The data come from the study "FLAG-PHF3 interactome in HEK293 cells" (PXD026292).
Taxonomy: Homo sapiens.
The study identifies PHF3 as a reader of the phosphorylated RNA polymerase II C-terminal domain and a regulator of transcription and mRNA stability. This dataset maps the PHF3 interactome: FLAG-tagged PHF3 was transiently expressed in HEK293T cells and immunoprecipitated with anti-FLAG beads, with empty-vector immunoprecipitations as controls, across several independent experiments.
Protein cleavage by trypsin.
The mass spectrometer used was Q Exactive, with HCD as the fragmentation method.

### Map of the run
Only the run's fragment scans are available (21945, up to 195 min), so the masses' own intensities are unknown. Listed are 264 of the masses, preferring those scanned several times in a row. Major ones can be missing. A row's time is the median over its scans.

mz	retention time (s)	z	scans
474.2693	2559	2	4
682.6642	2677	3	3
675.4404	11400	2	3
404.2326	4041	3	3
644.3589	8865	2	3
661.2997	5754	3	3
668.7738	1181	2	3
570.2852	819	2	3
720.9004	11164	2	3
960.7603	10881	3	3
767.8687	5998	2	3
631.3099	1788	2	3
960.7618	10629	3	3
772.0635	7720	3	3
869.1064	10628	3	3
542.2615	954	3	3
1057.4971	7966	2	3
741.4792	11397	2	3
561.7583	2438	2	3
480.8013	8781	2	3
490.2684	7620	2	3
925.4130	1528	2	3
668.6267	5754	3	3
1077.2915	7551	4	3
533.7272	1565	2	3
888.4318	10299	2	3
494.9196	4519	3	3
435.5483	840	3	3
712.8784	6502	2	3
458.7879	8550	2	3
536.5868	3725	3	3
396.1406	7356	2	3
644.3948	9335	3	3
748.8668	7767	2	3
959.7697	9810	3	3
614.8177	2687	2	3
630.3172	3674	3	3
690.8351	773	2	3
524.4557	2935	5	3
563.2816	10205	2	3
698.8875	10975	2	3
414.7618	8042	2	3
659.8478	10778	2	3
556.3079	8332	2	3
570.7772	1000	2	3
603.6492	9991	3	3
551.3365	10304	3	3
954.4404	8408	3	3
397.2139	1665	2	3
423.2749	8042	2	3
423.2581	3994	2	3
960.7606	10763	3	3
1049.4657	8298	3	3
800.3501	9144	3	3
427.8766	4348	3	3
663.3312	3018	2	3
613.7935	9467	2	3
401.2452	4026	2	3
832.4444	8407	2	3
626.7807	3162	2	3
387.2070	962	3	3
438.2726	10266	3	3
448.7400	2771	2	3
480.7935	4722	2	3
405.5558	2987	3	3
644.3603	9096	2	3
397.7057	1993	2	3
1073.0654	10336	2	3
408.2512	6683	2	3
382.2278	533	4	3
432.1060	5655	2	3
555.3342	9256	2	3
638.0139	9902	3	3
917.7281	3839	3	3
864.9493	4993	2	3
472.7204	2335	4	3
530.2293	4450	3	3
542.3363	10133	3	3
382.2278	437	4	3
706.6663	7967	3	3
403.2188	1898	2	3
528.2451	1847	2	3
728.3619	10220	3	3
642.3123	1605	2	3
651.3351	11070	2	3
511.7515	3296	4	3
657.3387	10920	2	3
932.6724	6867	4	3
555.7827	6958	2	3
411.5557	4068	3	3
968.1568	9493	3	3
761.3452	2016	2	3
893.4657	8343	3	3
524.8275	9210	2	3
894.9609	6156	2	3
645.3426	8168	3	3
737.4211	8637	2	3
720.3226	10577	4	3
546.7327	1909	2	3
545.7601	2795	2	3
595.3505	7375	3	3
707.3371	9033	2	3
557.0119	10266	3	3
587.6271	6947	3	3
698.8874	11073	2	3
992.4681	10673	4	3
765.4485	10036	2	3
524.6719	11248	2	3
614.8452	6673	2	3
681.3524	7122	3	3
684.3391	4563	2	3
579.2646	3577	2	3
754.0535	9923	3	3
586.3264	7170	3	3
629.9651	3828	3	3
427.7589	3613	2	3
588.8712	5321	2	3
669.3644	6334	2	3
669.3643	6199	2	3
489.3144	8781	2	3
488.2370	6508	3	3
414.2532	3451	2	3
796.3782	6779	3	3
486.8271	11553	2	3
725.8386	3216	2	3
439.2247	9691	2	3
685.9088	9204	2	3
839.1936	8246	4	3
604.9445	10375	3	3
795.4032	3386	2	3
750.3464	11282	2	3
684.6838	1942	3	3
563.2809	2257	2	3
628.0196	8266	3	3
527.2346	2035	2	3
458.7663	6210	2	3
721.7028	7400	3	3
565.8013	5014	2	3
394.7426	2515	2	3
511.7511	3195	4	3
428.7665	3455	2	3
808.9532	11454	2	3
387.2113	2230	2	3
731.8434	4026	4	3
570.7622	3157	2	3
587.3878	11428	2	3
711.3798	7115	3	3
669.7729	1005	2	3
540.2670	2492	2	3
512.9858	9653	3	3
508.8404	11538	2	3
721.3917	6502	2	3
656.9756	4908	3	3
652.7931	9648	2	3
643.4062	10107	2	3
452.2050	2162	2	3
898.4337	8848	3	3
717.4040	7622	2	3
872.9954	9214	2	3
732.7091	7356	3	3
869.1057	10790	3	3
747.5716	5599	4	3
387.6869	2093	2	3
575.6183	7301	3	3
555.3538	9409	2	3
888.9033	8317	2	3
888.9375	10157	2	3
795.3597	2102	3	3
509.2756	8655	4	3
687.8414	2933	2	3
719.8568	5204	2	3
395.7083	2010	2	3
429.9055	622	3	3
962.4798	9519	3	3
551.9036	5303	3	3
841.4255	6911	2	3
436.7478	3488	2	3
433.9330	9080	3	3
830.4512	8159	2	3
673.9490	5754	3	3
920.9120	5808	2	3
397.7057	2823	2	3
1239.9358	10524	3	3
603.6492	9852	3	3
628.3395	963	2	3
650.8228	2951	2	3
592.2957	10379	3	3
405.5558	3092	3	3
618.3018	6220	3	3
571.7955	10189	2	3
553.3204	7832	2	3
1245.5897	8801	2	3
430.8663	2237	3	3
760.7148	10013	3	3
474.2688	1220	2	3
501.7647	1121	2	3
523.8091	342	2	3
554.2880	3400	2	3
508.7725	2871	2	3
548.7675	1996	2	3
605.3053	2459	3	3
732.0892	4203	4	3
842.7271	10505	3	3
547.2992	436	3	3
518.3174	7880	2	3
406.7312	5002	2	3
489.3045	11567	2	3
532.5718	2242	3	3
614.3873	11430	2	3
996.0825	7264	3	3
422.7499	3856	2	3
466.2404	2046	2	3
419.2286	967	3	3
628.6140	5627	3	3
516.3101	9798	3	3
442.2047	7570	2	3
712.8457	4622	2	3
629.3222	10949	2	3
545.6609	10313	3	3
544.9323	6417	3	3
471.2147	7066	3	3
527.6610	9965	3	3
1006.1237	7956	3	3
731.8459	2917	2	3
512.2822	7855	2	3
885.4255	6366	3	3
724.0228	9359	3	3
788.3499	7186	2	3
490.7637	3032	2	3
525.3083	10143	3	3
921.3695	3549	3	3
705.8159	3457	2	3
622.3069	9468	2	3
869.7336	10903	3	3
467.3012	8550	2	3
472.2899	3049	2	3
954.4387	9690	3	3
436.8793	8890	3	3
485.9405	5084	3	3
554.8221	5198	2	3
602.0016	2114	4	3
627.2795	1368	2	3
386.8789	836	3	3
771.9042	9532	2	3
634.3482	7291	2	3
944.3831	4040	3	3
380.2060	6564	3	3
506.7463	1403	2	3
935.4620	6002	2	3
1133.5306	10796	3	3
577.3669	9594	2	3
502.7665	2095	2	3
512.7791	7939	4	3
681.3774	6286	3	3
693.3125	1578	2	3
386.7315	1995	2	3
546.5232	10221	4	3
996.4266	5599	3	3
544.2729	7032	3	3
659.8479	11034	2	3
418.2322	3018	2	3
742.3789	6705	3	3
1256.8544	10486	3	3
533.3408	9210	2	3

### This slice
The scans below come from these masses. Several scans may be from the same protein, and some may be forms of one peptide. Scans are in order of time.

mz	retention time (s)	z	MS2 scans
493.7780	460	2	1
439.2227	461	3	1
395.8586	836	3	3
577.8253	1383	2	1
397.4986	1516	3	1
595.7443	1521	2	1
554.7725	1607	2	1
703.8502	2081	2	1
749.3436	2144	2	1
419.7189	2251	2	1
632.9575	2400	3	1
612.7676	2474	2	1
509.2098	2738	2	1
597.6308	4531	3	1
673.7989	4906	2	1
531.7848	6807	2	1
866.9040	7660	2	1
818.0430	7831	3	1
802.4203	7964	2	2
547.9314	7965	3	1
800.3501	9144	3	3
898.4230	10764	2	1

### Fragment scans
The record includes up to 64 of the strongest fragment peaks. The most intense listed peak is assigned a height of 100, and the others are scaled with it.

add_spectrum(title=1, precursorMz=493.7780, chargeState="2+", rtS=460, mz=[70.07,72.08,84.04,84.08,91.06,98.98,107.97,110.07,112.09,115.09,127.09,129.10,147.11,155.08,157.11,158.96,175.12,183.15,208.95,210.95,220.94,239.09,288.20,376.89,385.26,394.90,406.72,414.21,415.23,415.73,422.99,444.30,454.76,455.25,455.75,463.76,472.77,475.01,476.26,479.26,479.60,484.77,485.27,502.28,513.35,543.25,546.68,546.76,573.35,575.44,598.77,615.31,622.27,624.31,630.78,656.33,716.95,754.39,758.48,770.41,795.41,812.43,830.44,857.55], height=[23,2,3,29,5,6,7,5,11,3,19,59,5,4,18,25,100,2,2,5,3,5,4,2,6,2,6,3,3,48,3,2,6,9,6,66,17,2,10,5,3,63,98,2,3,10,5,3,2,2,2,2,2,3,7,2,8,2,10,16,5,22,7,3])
Assignment: RQEELRR
Estimated confidence: 25%
Alternative assignments: another sequence or form, 75%
From: Splicing factor, proline- and glutamine-rich (SFPQ, P23246) (or a close relative), if the peptide is right
What each peak is:
- 84.04: immonium E-H2O
- 112.09: immonium R-NH3
- 157.11: y1-H2O
- 175.12: y1
- 406.72: b6(2+)
- 414.21: b3
- 415.73: y6(2+)
- 444.30: y3
- 484.77: parent-H2O(2+)
- 485.27: parent-NH3(2+)
- 543.25: b4
- 573.35: y4
- 656.33: b5
- 795.41: b6-NH3
- 812.43: b6
- 830.44: y6

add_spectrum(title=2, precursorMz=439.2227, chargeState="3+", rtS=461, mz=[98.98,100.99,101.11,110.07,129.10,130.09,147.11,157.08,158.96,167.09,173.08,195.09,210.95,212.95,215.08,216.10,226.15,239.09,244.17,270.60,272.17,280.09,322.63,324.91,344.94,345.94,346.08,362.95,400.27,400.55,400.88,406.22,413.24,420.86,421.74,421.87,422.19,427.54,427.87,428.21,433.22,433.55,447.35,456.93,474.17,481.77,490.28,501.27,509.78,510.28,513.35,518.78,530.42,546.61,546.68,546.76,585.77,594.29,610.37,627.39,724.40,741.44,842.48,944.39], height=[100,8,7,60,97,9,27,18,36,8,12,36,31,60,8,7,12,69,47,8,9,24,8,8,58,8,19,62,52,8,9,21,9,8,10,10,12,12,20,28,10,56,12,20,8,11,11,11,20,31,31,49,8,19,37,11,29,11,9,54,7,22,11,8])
Assignment: KC(triox)GHTNNLRPK
Estimated confidence: 85%
Alternative assignments: another sequence or form, 15%
From: Ubiquitin-ribosomal protein eL40 fusion protein (UBA52, P62987)
What each peak is:
- 101.11: a1
- 110.07: immonium H
- 129.10: y1-H2O
- 130.09: y1-NH3
- 147.11: y1
- 226.15: y2-H2O
- 244.17: y2
- 280.09: b2
- 346.08: int. C(triox)GH
- 400.27: y3
- 413.24: y7-NH3(2+)
- 421.74: y7(2+)
- 433.22: parent-H2O(3+)
- 433.55: parent-NH3(3+)
- 474.17: b4
- 490.28: y8(2+)
- 509.78: y9-H2O(2+)
- 510.28: y9-NH3(2+)
- 513.35: y4
- 518.78: y9(2+)
- 585.77: y10-NH3(2+)
- 594.29: y10(2+)
- 610.37: y5-NH3
- 627.39: y5
- 724.40: y6-NH3
- 741.44: y6
- 842.48: y7

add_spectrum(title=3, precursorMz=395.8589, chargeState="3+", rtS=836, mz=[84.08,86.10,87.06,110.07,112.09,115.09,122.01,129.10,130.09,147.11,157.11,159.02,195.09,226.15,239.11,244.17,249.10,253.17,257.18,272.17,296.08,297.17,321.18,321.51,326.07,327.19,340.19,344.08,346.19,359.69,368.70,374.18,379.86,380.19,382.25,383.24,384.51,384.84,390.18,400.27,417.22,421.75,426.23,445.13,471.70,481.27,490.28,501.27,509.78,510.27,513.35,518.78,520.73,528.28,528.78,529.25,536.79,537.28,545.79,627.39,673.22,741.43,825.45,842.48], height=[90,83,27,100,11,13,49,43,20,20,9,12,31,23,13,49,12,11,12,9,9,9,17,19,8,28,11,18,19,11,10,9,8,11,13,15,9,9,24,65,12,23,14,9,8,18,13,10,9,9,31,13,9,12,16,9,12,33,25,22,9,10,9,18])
Against scan 2, the neutral mass is about 130.09 Da lighter. The peaks in common include that scan's y3, y4, y5, y6, y7, y7(2+), y8(2+) and y9(2+). Moved by the same mass: that scan's b4 to 344.08 (b3 here).
Assignment: C(mmts)GHTNNLRPK
Estimated confidence: 99%
From: Ubiquitin-ribosomal protein eL40 fusion protein (UBA52, P62987)
What each peak is:
- 84.08: immonium K-NH3
- 86.10: immonium L/I
- 87.06: immonium N
- 110.07: immonium H
- 112.09: immonium R-NH3
- 122.01: a1
- 129.10: y1-H2O
- 130.09: y1-NH3
- 147.11: y1
- 195.09: int. GH
- 226.15: y2-H2O
- 239.11: int. HT
- 244.17: y2
- 257.18: y4(2+)
- 326.07: b3-H2O
- 327.19: y8(3+)
- 344.08: b3
- 346.19: y9(3+)
- 382.25: y3-H2O
- 383.24: y3-NH3
- 390.18: parent-NH3(3+)
- 400.27: y3
- 421.75: y7(2+)
- 445.13: b4
- 471.70: b8(2+)
- 481.27: y8-H2O(2+)
- 490.28: y8(2+)
- 509.78: y9-H2O(2+)
- 510.27: y9-NH3(2+)
- 513.35: y4
- 518.78: y9(2+)
- 627.39: y5
- 673.22: b6
- 741.43: y6
- 825.45: y7-NH3
- 842.48: y7

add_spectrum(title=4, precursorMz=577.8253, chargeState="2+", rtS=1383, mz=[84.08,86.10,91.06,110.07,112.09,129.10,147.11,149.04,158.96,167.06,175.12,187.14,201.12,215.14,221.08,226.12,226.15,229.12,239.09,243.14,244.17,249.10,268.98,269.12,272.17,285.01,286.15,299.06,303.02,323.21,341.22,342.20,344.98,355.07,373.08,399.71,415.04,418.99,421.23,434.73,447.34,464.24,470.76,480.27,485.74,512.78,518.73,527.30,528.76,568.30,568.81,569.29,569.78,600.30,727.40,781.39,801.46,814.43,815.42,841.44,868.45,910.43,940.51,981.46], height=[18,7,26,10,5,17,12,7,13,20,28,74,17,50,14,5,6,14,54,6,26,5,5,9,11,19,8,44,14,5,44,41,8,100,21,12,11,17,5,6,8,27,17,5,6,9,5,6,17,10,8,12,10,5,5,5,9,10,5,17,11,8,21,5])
Assignment: TLVNKEEPPK
Estimated confidence: 99%
From: Polymerase delta-interacting protein 3 (POLDIP3, Q9BY77)
What each peak is:
- 84.08: immonium K-NH3
- 86.10: immonium L/I
- 129.10: y1-H2O
- 147.11: y1
- 187.14: a2
- 215.14: b2
- 226.15: y2-H2O
- 244.17: y2
- 323.21: y3-H2O
- 341.22: y3
- 421.23: y7(2+)
- 470.76: y8(2+)
- 527.30: y9(2+)
- 727.40: y6
- 814.43: b7
- 841.44: y7
- 940.51: y8

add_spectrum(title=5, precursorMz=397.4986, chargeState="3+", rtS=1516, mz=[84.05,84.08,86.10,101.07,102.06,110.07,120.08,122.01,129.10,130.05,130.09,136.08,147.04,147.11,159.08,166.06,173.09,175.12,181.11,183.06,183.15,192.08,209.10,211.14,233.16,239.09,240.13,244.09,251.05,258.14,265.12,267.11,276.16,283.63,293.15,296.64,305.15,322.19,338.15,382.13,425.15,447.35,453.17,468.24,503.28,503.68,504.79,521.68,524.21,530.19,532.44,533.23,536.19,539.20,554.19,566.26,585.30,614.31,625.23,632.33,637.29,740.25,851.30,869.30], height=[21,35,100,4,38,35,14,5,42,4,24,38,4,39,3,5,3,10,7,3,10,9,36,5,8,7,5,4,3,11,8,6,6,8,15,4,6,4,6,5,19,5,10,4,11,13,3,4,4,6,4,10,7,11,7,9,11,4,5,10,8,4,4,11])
Assignment: LAHEDAEC(mmts)EK
Estimated confidence: 99%
From: ATP-binding cassette sub-family F member 2 (ABCF2, Q9UG63)
What each peak is:
- 84.05: immonium E-H2O
- 84.08: immonium K-NH3
- 86.10: immonium L/I
- 102.06: immonium E
- 110.07: immonium H
- 129.10: y1-H2O
- 130.09: y1-NH3
- 147.11: y1
- 181.11: int. AH-CO
- 209.10: int. AH
- 258.14: y2-H2O
- 267.11: int. HE
- 276.16: y2
- 283.63: b5(2+)
- 322.19: b3
- 338.15: int. AHE
- 382.13: int. HED
- 425.15: y3
- 453.17: int. AHED
- 503.68: y8(2+)
- 530.19: y9-H2O(2+)
- 536.19: y4-H2O
- 539.20: y9(2+)
- 554.19: y4
- 566.26: b5
- 625.23: y5
- 637.29: b6
- 740.25: y6
- 851.30: y7-H2O
- 869.30: y7

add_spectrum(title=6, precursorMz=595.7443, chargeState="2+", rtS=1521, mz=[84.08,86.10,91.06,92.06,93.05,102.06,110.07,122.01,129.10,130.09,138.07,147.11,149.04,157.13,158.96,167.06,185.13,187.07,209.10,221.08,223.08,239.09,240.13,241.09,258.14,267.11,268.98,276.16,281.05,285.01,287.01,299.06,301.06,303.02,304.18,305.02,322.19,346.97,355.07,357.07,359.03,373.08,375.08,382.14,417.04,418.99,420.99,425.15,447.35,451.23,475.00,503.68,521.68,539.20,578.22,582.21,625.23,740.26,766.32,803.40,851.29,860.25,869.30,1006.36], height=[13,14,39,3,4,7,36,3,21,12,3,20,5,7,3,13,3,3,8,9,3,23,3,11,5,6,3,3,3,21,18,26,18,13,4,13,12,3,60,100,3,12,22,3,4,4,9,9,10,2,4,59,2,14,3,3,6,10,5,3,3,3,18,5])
Same neutral mass as scan 5, at another charge and at about the same time. Shared peaks include that scan's y1, y2, y3, y5, y6, y7, y8(2+) and y9(2+).
Assignment: LAHEDAEC(mmts)EK
Estimated confidence: 99%
From: ATP-binding cassette sub-family F member 2 (ABCF2, Q9UG63)
What each peak is:
- 84.08: immonium K-NH3
- 86.10: immonium L/I
- 102.06: immonium E
- 110.07: immonium H
- 129.10: y1-H2O
- 130.09: y1-NH3
- 147.11: y1
- 157.13: a2
- 185.13: b2
- 258.14: y2-H2O
- 276.16: y2
- 304.18: b3-H2O
- 322.19: b3
- 382.14: int. HED
- 425.15: y3
- 451.23: b4
- 503.68: y8(2+)
- 539.20: y9(2+)
- 625.23: y5
- 740.26: y6
- 851.29: y7-H2O
- 869.30: y7
- 1006.36: y8

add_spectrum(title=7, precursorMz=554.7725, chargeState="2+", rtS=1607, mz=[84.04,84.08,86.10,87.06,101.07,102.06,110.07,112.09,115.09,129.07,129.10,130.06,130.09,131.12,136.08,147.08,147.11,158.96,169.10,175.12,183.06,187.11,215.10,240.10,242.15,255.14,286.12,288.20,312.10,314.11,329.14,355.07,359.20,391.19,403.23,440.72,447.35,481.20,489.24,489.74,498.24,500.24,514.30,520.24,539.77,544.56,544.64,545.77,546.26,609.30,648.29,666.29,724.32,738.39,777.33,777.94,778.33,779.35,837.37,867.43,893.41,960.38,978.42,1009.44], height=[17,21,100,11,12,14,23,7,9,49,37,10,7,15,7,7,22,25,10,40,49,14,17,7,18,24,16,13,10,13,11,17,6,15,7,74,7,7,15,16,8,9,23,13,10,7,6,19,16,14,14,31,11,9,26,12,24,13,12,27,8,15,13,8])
Assignment: IDRDSYSPR
Estimated confidence: 99%
From: Protein SCAF11 (SCAF11, Q99590)
What each peak is:
- 86.10: immonium L/I
- 112.09: immonium R-NH3
- 136.08: immonium Y
- 175.12: y1
- 255.14: y2-NH3
- 359.20: y3
- 440.72: y7(2+)
- 500.24: b4
- 545.77: parent-H2O(2+)
- 546.26: parent-NH3(2+)
- 609.30: y5
- 724.32: y6
- 837.37: b7
- 978.42: y8-NH3

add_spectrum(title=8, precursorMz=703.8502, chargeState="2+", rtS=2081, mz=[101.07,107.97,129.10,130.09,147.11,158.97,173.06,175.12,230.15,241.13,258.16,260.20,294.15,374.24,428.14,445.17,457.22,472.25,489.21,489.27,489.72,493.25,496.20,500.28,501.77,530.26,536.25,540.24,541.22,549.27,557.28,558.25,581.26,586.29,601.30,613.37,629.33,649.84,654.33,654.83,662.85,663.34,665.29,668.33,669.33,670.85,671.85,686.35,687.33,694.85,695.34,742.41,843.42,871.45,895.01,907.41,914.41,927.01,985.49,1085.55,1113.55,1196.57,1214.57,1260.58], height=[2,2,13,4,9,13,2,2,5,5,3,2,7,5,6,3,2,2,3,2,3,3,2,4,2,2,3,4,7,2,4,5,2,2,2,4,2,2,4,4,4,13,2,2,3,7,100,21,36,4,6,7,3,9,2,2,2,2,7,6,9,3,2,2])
Assignment: TRLELEENQM(ox)K
Estimated confidence: 99%
From: ATP-binding cassette sub-family F member 2 (ABCF2, Q9UG63)
What each peak is:
- 130.09: y1-NH3
- 147.11: y1
- 230.15: y2-CH4SO
- 241.13: b2-NH3
- 258.16: b2
- 294.15: y2
- 472.25: y4-CH4SO
- 493.25: b8(2+)
- 500.28: b4
- 536.25: y4
- 557.28: b9(2+)
- 601.30: y5-CH4SO
- 613.37: b5
- 665.29: y5
- 671.85: parent-CH4SO(2+)
- 694.85: parent-H2O(2+)
- 695.34: parent-NH3(2+)
- 742.41: b6
- 843.42: y7-CH4SO
- 871.45: b7
- 907.41: y7
- 985.49: b8
- 1085.55: a9
- 1113.55: b9
- 1260.58: b10

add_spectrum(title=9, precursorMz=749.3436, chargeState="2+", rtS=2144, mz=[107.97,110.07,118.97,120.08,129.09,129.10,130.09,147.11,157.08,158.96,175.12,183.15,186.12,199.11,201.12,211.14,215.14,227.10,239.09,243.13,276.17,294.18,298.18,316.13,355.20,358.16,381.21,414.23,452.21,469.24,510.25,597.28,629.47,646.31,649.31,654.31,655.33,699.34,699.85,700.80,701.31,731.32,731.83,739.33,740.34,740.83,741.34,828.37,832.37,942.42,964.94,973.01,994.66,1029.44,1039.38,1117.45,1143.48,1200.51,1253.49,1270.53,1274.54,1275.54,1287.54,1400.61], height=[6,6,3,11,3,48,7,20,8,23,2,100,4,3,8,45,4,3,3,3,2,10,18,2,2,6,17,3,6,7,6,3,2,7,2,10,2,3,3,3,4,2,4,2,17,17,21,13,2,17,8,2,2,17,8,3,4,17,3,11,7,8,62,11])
Assignment: PLSGNSNSSGSESFK
Estimated confidence: 99%
From: Protein SCAF11 (SCAF11, Q99590)
What each peak is:
- 120.08: immonium F
- 129.10: y1-H2O
- 130.09: y1-NH3
- 147.11: y1
- 183.15: a2
- 201.12: int. LS
- 211.14: b2
- 276.17: y2-H2O
- 294.18: y2
- 298.18: b3
- 355.20: b4
- 381.21: y3
- 452.21: b5-NH3
- 469.24: b5
- 510.25: y4
- 597.28: y5
- 654.31: y6
- 739.33: b8-H2O
- 740.34: parent-H2O(2+)
- 740.83: parent-NH3(2+)
- 741.34: y7
- 828.37: y8
- 942.42: y9
- 1029.44: y10
- 1117.45: b12
- 1143.48: y11
- 1200.51: y12
- 1270.53: y13-NH3
- 1287.54: y13
- 1400.61: y14

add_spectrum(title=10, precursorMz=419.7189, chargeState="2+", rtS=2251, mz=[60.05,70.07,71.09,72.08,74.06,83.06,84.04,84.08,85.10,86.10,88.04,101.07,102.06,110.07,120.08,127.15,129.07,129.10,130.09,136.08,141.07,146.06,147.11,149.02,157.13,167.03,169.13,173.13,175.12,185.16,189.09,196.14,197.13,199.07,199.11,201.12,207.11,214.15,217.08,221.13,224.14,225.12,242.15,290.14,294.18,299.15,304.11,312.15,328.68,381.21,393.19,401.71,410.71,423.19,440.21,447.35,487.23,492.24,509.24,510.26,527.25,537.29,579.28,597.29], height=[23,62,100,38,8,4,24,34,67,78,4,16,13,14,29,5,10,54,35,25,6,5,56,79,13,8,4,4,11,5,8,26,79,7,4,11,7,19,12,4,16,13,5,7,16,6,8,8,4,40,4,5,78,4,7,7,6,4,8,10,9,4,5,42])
Assignment: QLSESFK
Estimated confidence: 99%
From: FACT complex subunit SSRP1 (SSRP1, Q08945)
What each peak is:
- 60.05: immonium S
- 84.04: immonium E-H2O
- 84.08: immonium K-NH3
- 86.10: immonium L/I
- 101.07: a1
- 102.06: immonium E
- 120.08: immonium F
- 129.10: y1-H2O
- 130.09: y1-NH3
- 147.11: y1
- 214.15: a2
- 224.14: b2-H2O
- 225.12: b2-NH3
- 242.15: b2
- 290.14: y5-H2O(2+)
- 294.18: y2
- 299.15: y5(2+)
- 304.11: int. SES
- 312.15: b3-NH3
- 381.21: y3
- 410.71: parent-H2O(2+)
- 440.21: b4-H2O
- 492.24: y4-H2O
- 510.26: y4
- 527.25: b5-H2O
- 579.28: y5-H2O
- 597.29: y5

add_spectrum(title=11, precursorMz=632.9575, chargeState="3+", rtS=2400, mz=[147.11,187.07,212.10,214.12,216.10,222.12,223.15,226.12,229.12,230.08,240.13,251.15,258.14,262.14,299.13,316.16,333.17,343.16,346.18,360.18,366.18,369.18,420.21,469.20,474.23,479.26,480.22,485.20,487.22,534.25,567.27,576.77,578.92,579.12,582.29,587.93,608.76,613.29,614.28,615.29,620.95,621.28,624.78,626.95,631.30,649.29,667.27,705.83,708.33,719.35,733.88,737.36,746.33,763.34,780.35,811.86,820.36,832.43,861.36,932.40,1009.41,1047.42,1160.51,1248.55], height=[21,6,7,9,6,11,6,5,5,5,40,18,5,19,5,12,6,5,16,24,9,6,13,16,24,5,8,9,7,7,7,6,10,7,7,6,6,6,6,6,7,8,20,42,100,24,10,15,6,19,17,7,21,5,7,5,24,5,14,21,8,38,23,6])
Assignment: EKNDIHLDADDPNSADK
Estimated confidence: 99%
From: Protein SCAF11 (SCAF11, Q99590)
What each peak is:
- 147.11: y1
- 187.07: int. DA
- 212.10: int. PN
- 223.15: int. IH-CO
- 229.12: int. DI
- 230.08: int. ND
- 240.13: b2-H2O
- 251.15: int. IH
- 258.14: b2
- 262.14: y2
- 299.13: int. PNS
- 316.16: y6(2+)
- 333.17: y3
- 343.16: int. NDI
- 360.18: b6-H2O(2+)
- 366.18: int. DIH
- 369.18: b6(2+)
- 420.21: y4
- 469.20: b4-H2O
- 474.23: b8-H2O(2+)
- 479.26: int. DIHL
- 480.22: int. NDIH
- 485.20: int. PNSAD
- 487.22: b4
- 534.25: y5
- 567.27: b10-H2O(2+)
- 582.29: b5-H2O
- 613.29: y6-H2O
- 614.28: y6-NH3
- 624.78: b11-H2O(2+)
- 626.95: parent-H2O(3+)
- 631.30: y6
- 649.29: y12(2+)
- 705.83: y13(2+)
- 719.35: b6-H2O
- 737.36: b6
- 746.33: y7
- 763.34: y14(2+)
- 820.36: y15(2+)
- 832.43: b7-H2O
- 861.36: y8
- 932.40: y9
- 1047.42: y10
- 1160.51: y11
- 1248.55: b11-H2O

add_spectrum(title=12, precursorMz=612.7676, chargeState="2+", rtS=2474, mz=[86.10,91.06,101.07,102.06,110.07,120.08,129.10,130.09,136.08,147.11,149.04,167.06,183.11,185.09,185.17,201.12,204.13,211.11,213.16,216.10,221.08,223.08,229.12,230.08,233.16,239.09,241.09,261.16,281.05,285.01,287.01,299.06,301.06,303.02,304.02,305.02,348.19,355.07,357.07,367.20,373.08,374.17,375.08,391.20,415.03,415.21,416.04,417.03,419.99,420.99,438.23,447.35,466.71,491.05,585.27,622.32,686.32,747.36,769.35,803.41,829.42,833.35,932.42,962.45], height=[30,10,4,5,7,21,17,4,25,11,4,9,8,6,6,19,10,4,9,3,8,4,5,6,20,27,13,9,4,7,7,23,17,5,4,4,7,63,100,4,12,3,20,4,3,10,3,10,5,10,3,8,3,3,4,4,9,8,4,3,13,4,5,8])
Assignment: EVYM(ox)TM(ox)AYGK
Estimated confidence: 99%
From: UDP-N-acetylglucosamine transferase subunit ALG13 (ALG13, Q9NP73)
What each peak is:
- 102.06: a1
- 129.10: y1-H2O
- 130.09: y1-NH3
- 136.08: immonium Y
- 147.11: y1
- 201.12: a2
- 204.13: y2
- 211.11: b2-H2O
- 229.12: b2
- 367.20: y3
- 374.17: b3-H2O
- 438.23: y4
- 585.27: y5
- 622.32: y6-CH4SO
- 686.32: y6
- 769.35: y7-CH4SO
- 833.35: y7
- 932.42: y8-CH4SO

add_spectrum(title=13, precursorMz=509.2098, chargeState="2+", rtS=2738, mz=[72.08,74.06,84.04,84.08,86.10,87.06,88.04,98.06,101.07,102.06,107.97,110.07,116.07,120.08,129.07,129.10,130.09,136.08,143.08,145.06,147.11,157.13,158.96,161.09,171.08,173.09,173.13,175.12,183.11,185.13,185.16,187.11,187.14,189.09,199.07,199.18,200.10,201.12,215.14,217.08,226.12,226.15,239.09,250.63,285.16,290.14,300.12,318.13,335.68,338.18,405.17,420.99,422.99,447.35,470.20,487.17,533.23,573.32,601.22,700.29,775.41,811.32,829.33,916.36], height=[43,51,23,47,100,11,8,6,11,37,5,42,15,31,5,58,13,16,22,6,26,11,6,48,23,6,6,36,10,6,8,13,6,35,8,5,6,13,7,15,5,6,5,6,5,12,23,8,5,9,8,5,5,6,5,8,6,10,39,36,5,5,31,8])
Assignment: TSEVNC(mmts)YR
Estimated confidence: 99%
From: CCHC-type zinc finger nucleic acid binding protein (CNBP, P62633)
What each peak is:
- 72.08: immonium V
- 74.06: a1
- 84.04: immonium E-H2O
- 87.06: immonium N
- 102.06: immonium E
- 136.08: immonium Y
- 161.09: a2
- 171.08: b2-H2O
- 175.12: y1
- 189.09: b2
- 300.12: b3-H2O
- 318.13: b3
- 338.18: y2
- 601.22: y4
- 700.29: y5
- 811.32: y6-H2O
- 829.33: y6
- 916.36: y7

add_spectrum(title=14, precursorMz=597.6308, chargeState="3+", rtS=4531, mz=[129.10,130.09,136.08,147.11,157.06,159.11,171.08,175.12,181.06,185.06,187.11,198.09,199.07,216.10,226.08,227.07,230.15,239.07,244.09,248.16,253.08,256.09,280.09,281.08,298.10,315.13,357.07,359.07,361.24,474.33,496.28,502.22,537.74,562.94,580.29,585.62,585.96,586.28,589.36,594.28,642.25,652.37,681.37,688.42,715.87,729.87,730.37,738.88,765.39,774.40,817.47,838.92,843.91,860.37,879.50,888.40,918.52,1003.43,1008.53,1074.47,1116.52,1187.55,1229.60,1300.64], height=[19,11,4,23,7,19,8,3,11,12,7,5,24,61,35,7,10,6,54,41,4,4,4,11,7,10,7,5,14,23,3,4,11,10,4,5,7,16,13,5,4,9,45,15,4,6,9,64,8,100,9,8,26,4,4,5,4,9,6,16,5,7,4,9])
Assignment: NEAN(deam)GRETTEVDLLTK
Estimated confidence: 99%
From: ATP-binding cassette sub-family F member 2 (ABCF2, Q9UG63)
What each peak is:
- 129.10: y1-H2O
- 130.09: y1-NH3
- 147.11: y1
- 216.10: a2
- 226.08: b2-H2O
- 227.07: b2-NH3
- 230.15: y2-H2O
- 244.09: b2
- 248.16: y2
- 298.10: b3-NH3
- 315.13: b3
- 361.24: y3
- 474.33: y4
- 589.36: y5
- 681.37: y12(2+)
- 688.42: y6
- 729.87: y13-H2O(2+)
- 730.37: y13-NH3(2+)
- 738.88: y13(2+)
- 765.39: y14-H2O(2+)
- 774.40: y14(2+)
- 817.47: y7
- 838.92: y15(2+)
- 918.52: y8

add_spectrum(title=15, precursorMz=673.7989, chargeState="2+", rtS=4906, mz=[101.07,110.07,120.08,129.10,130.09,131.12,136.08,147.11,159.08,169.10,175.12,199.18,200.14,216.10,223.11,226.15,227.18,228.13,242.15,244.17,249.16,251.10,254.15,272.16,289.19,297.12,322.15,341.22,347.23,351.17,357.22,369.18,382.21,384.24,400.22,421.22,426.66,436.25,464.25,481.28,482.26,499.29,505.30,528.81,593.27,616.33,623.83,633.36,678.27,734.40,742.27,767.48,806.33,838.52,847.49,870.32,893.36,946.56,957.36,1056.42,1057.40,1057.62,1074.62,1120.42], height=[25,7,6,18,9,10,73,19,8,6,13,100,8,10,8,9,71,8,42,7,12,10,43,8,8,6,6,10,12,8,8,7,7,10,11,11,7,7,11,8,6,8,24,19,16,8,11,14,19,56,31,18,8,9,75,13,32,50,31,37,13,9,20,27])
Assignment: ILYSQC(mmts)GDVM(ox)R
Estimated confidence: 99%
From: Myosin light polypeptide 6 (MYL6, P60660) (or a close relative)
What each peak is:
- 101.07: immonium Q
- 136.08: immonium Y
- 175.12: y1
- 199.18: a2
- 227.18: b2
- 322.15: y2
- 357.22: y3-CH4SO
- 421.22: y3
- 426.66: y7-H2O(2+)
- 593.27: y5
- 678.27: y6-CH4SO
- 742.27: y6
- 806.33: y7-CH4SO
- 870.32: y7
- 893.36: y8-CH4SO
- 957.36: y8
- 1056.42: y9-CH4SO
- 1120.42: y9
Another precursor seems to contribute: GTIQVITQGTSLK (2+, m/z 673.39): y1 147.11, b2 159.08, b3 272.16, y3 347.23, b4 400.22, b5 499.29, y5 505.30, y6 633.36, y7 734.40, y8 847.49, y9 946.56, y10 1074.62

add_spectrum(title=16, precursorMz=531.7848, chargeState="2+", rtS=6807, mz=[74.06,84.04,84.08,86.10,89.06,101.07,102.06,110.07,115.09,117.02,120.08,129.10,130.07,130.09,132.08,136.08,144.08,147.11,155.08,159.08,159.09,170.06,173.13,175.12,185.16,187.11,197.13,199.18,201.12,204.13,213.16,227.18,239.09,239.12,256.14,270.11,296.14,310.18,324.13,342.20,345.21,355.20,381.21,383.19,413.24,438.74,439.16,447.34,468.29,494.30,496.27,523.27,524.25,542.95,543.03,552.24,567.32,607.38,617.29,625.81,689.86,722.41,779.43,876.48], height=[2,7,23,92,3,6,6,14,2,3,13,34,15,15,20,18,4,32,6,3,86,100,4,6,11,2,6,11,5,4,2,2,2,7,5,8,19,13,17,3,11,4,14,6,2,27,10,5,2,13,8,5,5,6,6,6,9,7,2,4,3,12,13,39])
Assignment: WPGDILAYK
Estimated confidence: 99%
From: ATP-binding cassette sub-family F member 2 (ABCF2, Q9UG63)
What each peak is:
- 84.08: immonium K-NH3
- 86.10: immonium L/I
- 129.10: y1-H2O
- 130.09: y1-NH3
- 136.08: immonium Y
- 147.11: y1
- 155.08: int. PG
- 159.09: immonium W
- 199.18: int. IL-CO
- 227.18: int. IL
- 256.14: a2
- 270.11: int. PGD
- 310.18: y2
- 342.20: int. DIL
- 381.21: y3
- 383.19: int. PGDI
- 413.24: int. DILA
- 438.74: y8(2+)
- 494.30: y4
- 523.27: parent-NH3(2+)
- 607.38: y5
- 722.41: y6
- 779.43: y7
- 876.48: y8

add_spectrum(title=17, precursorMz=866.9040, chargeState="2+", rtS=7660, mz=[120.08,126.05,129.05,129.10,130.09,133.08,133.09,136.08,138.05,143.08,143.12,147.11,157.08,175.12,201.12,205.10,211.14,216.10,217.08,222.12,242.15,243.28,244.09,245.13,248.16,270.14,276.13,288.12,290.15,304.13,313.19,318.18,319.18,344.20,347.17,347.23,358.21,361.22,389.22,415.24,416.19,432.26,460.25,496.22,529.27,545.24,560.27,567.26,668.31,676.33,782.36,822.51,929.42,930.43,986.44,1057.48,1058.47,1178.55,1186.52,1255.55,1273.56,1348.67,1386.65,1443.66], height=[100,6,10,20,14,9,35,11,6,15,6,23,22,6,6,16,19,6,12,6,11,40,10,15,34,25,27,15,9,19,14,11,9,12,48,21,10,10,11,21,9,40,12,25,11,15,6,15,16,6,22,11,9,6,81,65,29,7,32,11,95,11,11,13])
Assignment: AAFGLSEAGFNTAC(mmts)VTK
Estimated confidence: 99%
From: Succinate dehydrogenase [ubiquinone] flavoprotein subunit, mitochondrial (SDHA, P31040)
What each peak is:
- 120.08: immonium F
- 129.10: y1-H2O
- 130.09: y1-NH3
- 143.08: b2
- 147.11: y1
- 201.12: int. LS
- 205.10: int. FG
- 216.10: int. NT
- 217.08: int. SE
- 248.16: y2
- 276.13: int. AFG
- 288.12: int. SEA
- 290.15: b3
- 318.18: int. FGL
- 319.18: a4
- 347.17: b4
- 347.23: y3
- 389.22: int. AFGL
- 432.26: a5
- 460.25: b5
- 496.22: y4
- 567.26: y5
- 668.31: y6
- 676.33: b7
- 782.36: y7
- 929.42: y8
- 986.44: y9
- 1057.48: y10
- 1186.52: y11
- 1255.55: y12-H2O
- 1273.56: y12
- 1386.65: y13
- 1443.66: y14

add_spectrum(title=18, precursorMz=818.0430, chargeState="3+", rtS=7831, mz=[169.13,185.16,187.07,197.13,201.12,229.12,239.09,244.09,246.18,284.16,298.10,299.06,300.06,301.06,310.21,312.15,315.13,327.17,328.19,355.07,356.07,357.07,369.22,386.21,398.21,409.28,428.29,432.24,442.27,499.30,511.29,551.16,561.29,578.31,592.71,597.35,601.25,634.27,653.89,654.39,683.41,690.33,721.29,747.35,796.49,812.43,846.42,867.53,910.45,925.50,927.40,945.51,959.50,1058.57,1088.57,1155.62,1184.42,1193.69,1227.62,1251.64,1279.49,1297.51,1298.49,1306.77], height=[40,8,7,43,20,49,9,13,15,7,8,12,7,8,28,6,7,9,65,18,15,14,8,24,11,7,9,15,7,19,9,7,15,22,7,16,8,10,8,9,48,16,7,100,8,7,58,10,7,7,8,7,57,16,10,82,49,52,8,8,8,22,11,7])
Assignment: VGSSSSESC(mmts)AQDLPVLVGEEGEVK
Estimated confidence: 99%
From: Protein SCAF11 (SCAF11, Q99590)
What each peak is:
- 246.18: y2
- 310.21: int. LPV
- 315.13: int. AQD
- 409.28: int. PVLV
- 432.24: y4
- 561.29: y5
- 578.31: y11(2+)
- 634.27: b7
- 690.33: y6
- 721.29: b8
- 747.35: y7
- 846.42: y8
- 959.50: y9
- 1058.57: y10
- 1155.62: y11
- 1184.42: b12
- 1279.49: b13-H2O
- 1297.51: b13

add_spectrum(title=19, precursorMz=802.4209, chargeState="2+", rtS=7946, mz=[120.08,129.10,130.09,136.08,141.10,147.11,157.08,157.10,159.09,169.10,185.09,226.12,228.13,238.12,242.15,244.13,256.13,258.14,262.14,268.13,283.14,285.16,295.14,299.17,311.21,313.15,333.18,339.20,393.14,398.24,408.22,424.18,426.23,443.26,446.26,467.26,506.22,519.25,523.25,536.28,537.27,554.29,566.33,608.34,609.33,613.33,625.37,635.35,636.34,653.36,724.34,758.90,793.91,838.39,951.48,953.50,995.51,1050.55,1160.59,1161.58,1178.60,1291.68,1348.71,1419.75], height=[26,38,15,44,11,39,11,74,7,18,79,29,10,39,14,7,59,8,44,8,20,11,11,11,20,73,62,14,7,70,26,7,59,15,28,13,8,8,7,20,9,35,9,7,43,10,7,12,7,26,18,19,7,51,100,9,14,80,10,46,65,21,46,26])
Assignment: SPAGLQVLNDYLADK
Estimated confidence: 99%
From: Elongation factor 1-beta (EEF1B2, P24534)
What each peak is:
- 129.10: y1-H2O
- 130.09: y1-NH3
- 136.08: immonium Y
- 141.10: int. PA-CO
- 147.11: y1
- 157.10: a2
- 169.10: int. PA
- 185.09: b2
- 226.12: int. PAG
- 228.13: a3
- 238.12: b3-H2O
- 242.15: int. LQ
- 244.13: y2-H2O
- 256.13: b3
- 262.14: y2
- 285.16: a4
- 295.14: b4-H2O
- 299.17: int. GLQ
- 313.15: b4
- 333.18: y3
- 339.20: int. PAGL
- 393.14: int. NDY
- 398.24: a5
- 408.22: b5-H2O
- 426.23: b5
- 446.26: y4
- 467.26: int. PAGLQ
- 506.22: int. LNDY
- 536.28: b6-H2O
- 537.27: b6-NH3
- 554.29: b6
- 566.33: int. PAGLQV
- 609.33: y5
- 625.37: a7
- 635.35: b7-H2O
- 653.36: b7
- 724.34: y6
- 758.90: y14(2+)
- 793.91: parent-NH3(2+)
- 838.39: y7
- 951.48: y8
- 995.51: b10
- 1050.55: y9
- 1160.59: y10-H2O
- 1161.58: y10-NH3
- 1178.60: y10
- 1291.68: y11
- 1348.71: y12
- 1419.75: y13

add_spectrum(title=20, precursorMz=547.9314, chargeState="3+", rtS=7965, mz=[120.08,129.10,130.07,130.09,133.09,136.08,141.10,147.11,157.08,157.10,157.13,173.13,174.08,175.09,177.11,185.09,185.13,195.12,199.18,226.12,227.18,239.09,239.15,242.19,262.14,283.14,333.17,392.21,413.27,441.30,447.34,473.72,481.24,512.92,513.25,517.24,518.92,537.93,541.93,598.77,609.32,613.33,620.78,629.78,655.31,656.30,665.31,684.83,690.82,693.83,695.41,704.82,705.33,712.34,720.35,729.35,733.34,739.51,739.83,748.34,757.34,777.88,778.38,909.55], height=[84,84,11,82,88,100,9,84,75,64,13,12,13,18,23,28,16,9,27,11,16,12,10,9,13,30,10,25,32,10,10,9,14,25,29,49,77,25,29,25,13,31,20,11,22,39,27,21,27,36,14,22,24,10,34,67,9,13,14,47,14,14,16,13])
Compared with scan 19, this peptide measures about 37.95 Da heavier. Shared peaks include that scan's b2, y1, y2, y3 and y5. Shifted by that mass, divided by the ion's charge: that scan's y14(2+) to 777.88.
Assignment: SPAGLQVLNDYLADK, carrying a calcium ion in place of two protons (+37.947 Da) at an undetermined site
Estimated confidence: 90%
From: Elongation factor 1-beta (EEF1B2, P24534)
What each peak is:
- 129.10: y1-H2O
- 130.09: y1-NH3
- 136.08: immonium Y
- 147.11: y1
- 157.10: a2
- 185.09: b2
- 226.12: int. PAG
- 262.14: y2
- 333.17: y3
- 518.92: y14(3+)
- 541.93: parent-H2O(3+)
- 609.32: y5
- 684.83: y12-H2O(2+)
- 693.83: y12(2+)
- 720.35: y13-H2O(2+)
- 729.35: y13(2+)
- 777.88: y14(2+)
- 778.38: y14(2+) M+1

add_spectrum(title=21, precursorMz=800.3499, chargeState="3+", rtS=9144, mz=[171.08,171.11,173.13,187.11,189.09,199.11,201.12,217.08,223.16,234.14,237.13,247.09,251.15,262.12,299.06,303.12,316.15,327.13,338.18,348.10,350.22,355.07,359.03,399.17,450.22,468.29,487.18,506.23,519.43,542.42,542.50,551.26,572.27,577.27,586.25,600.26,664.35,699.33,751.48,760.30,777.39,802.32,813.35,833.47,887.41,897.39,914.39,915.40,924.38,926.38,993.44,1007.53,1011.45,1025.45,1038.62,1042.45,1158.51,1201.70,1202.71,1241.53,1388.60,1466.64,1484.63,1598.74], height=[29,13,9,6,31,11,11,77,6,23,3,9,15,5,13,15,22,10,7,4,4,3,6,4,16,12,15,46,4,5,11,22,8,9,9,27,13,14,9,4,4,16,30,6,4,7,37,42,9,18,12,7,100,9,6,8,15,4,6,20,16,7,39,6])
Assignment: TDVC(mmts)TVHLPNDFPTC(mmts)LTSESK
Estimated confidence: 99%
From: Protein SCAF11 (SCAF11, Q99590)
What each peak is:
- 171.11: int. PT-CO
- 173.13: int. TV-CO
- 189.09: a2
- 199.11: int. PT
- 201.12: int. TV
- 217.08: b2
- 223.16: int. HL-CO
- 234.14: y2
- 237.13: int. VH
- 251.15: int. HL
- 316.15: b3
- 327.13: int. PND
- 338.18: int. TVH
- 348.10: int. PTC(mmts)
- 350.22: int. VHL
- 450.22: y4
- 487.18: int. C(mmts)TVH
- 506.23: y9(2+)
- 551.26: y5
- 664.35: y6
- 802.32: b7
- 813.35: y7
- 887.41: a8
- 897.39: b8-H2O
- 914.39: y8
- 915.40: b8
- 993.44: y9-H2O
- 1011.45: y9
- 1042.45: y18(2+)
- 1158.51: y10
- 1241.53: b11
- 1388.60: b12
- 1466.64: y13-H2O
- 1484.63: y13

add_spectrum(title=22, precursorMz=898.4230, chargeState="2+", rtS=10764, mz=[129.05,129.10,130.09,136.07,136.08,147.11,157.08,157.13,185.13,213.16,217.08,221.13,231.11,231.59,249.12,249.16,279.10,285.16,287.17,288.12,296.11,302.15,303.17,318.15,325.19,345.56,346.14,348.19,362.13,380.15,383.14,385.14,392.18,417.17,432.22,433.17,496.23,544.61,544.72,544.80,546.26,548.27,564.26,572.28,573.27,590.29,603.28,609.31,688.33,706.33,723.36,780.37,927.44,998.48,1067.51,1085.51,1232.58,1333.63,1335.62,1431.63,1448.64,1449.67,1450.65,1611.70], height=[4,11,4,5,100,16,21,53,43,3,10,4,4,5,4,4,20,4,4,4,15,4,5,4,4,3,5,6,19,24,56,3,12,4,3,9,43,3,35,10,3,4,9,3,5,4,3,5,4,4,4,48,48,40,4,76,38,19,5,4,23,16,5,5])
Assignment: ALYDTFSAFGNILSC(mmts)K
Estimated confidence: 99%
From: Polyadenylate-binding protein 1 (PABPC1, P11940) (or a close relative)
What each peak is:
- 129.10: y1-H2O
- 130.09: y1-NH3
- 136.08: immonium Y
- 147.11: y1
- 157.13: a2
- 185.13: b2
- 217.08: int. DT
- 221.13: int. TF-CO
- 231.11: int. TF-H2O
- 249.12: int. TF
- 279.10: int. YD
- 285.16: int. GNI
- 296.11: y2
- 348.19: b3
- 362.13: int. YDT-H2O
- 380.15: int. YDT
- 383.14: y3
- 392.18: int. LYD
- 432.22: int. FGNI
- 496.23: y4
- 546.26: b5-H2O
- 564.26: b5
- 609.31: y5
- 706.33: y6-NH3
- 723.36: y6
- 780.37: y7
- 927.44: y8
- 998.48: y9
- 1085.51: y10
- 1232.58: y11
- 1333.63: y12
- 1431.63: y13-NH3
- 1448.64: y13
- 1611.70: y14

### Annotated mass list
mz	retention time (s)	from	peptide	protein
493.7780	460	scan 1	RQEELRR (only a guess)	SFPQ (or a close relative), if the peptide is right
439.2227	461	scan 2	KC(triox)GHTNNLRPK	UBA52
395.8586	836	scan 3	C(mmts)GHTNNLRPK	UBA52
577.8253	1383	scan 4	TLVNKEEPPK	POLDIP3
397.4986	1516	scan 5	LAHEDAEC(mmts)EK	ABCF2
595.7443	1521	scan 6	LAHEDAEC(mmts)EK	ABCF2
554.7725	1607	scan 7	IDRDSYSPR	SCAF11
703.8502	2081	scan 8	TRLELEENQM(ox)K	ABCF2
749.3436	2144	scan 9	PLSGNSNSSGSESFK	SCAF11
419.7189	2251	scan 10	QLSESFK	SSRP1
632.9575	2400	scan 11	EKNDIHLDADDPNSADK	SCAF11
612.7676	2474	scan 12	EVYM(ox)TM(ox)AYGK	ALG13
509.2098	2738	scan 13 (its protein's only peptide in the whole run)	TSEVNC(mmts)YR	CNBP (rests on one peptide)
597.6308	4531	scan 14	NEAN(deam)GRETTEVDLLTK	ABCF2
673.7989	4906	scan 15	ILYSQC(mmts)GDVM(ox)R	MYL6 (or a close relative)
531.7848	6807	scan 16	WPGDILAYK	ABCF2
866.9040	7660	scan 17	AAFGLSEAGFNTAC(mmts)VTK	SDHA
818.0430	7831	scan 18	VGSSSSESC(mmts)AQDLPVLVGEEGEVK	SCAF11
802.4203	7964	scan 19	SPAGLQVLNDYLADK	EEF1B2
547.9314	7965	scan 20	SPAGLQVLNDYLADK plus a calcium ion in place of two protons (+37.947 Da), site not determined	EEF1B2
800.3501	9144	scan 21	TDVC(mmts)TVHLPNDFPTC(mmts)LTSESK	SCAF11
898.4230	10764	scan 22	ALYDTFSAFGNILSC(mmts)K	PABPC1 (or a close relative)

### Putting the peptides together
- Scans 2 and 3: 2 peptides of Ubiquitin-ribosomal protein eL40 fusion protein (UBA52, P62987). These scans cover residues 114-124 of its 128 residues.
- Scans 5, 6, 8, 14 and 16: 4 peptides of ATP-binding cassette sub-family F member 2 (ABCF2, Q9UG63). These scans cover residues 43-58, 179-188, 316-326 and 594-602 of its 623 residues.
- Scans 7, 9, 11, 18 and 21: 5 peptides of Protein SCAF11 (SCAF11, Q99590). These scans cover residues 470-493, 539-559, 957-965, 999-1015 and 1102-1116 of its 1463 residues.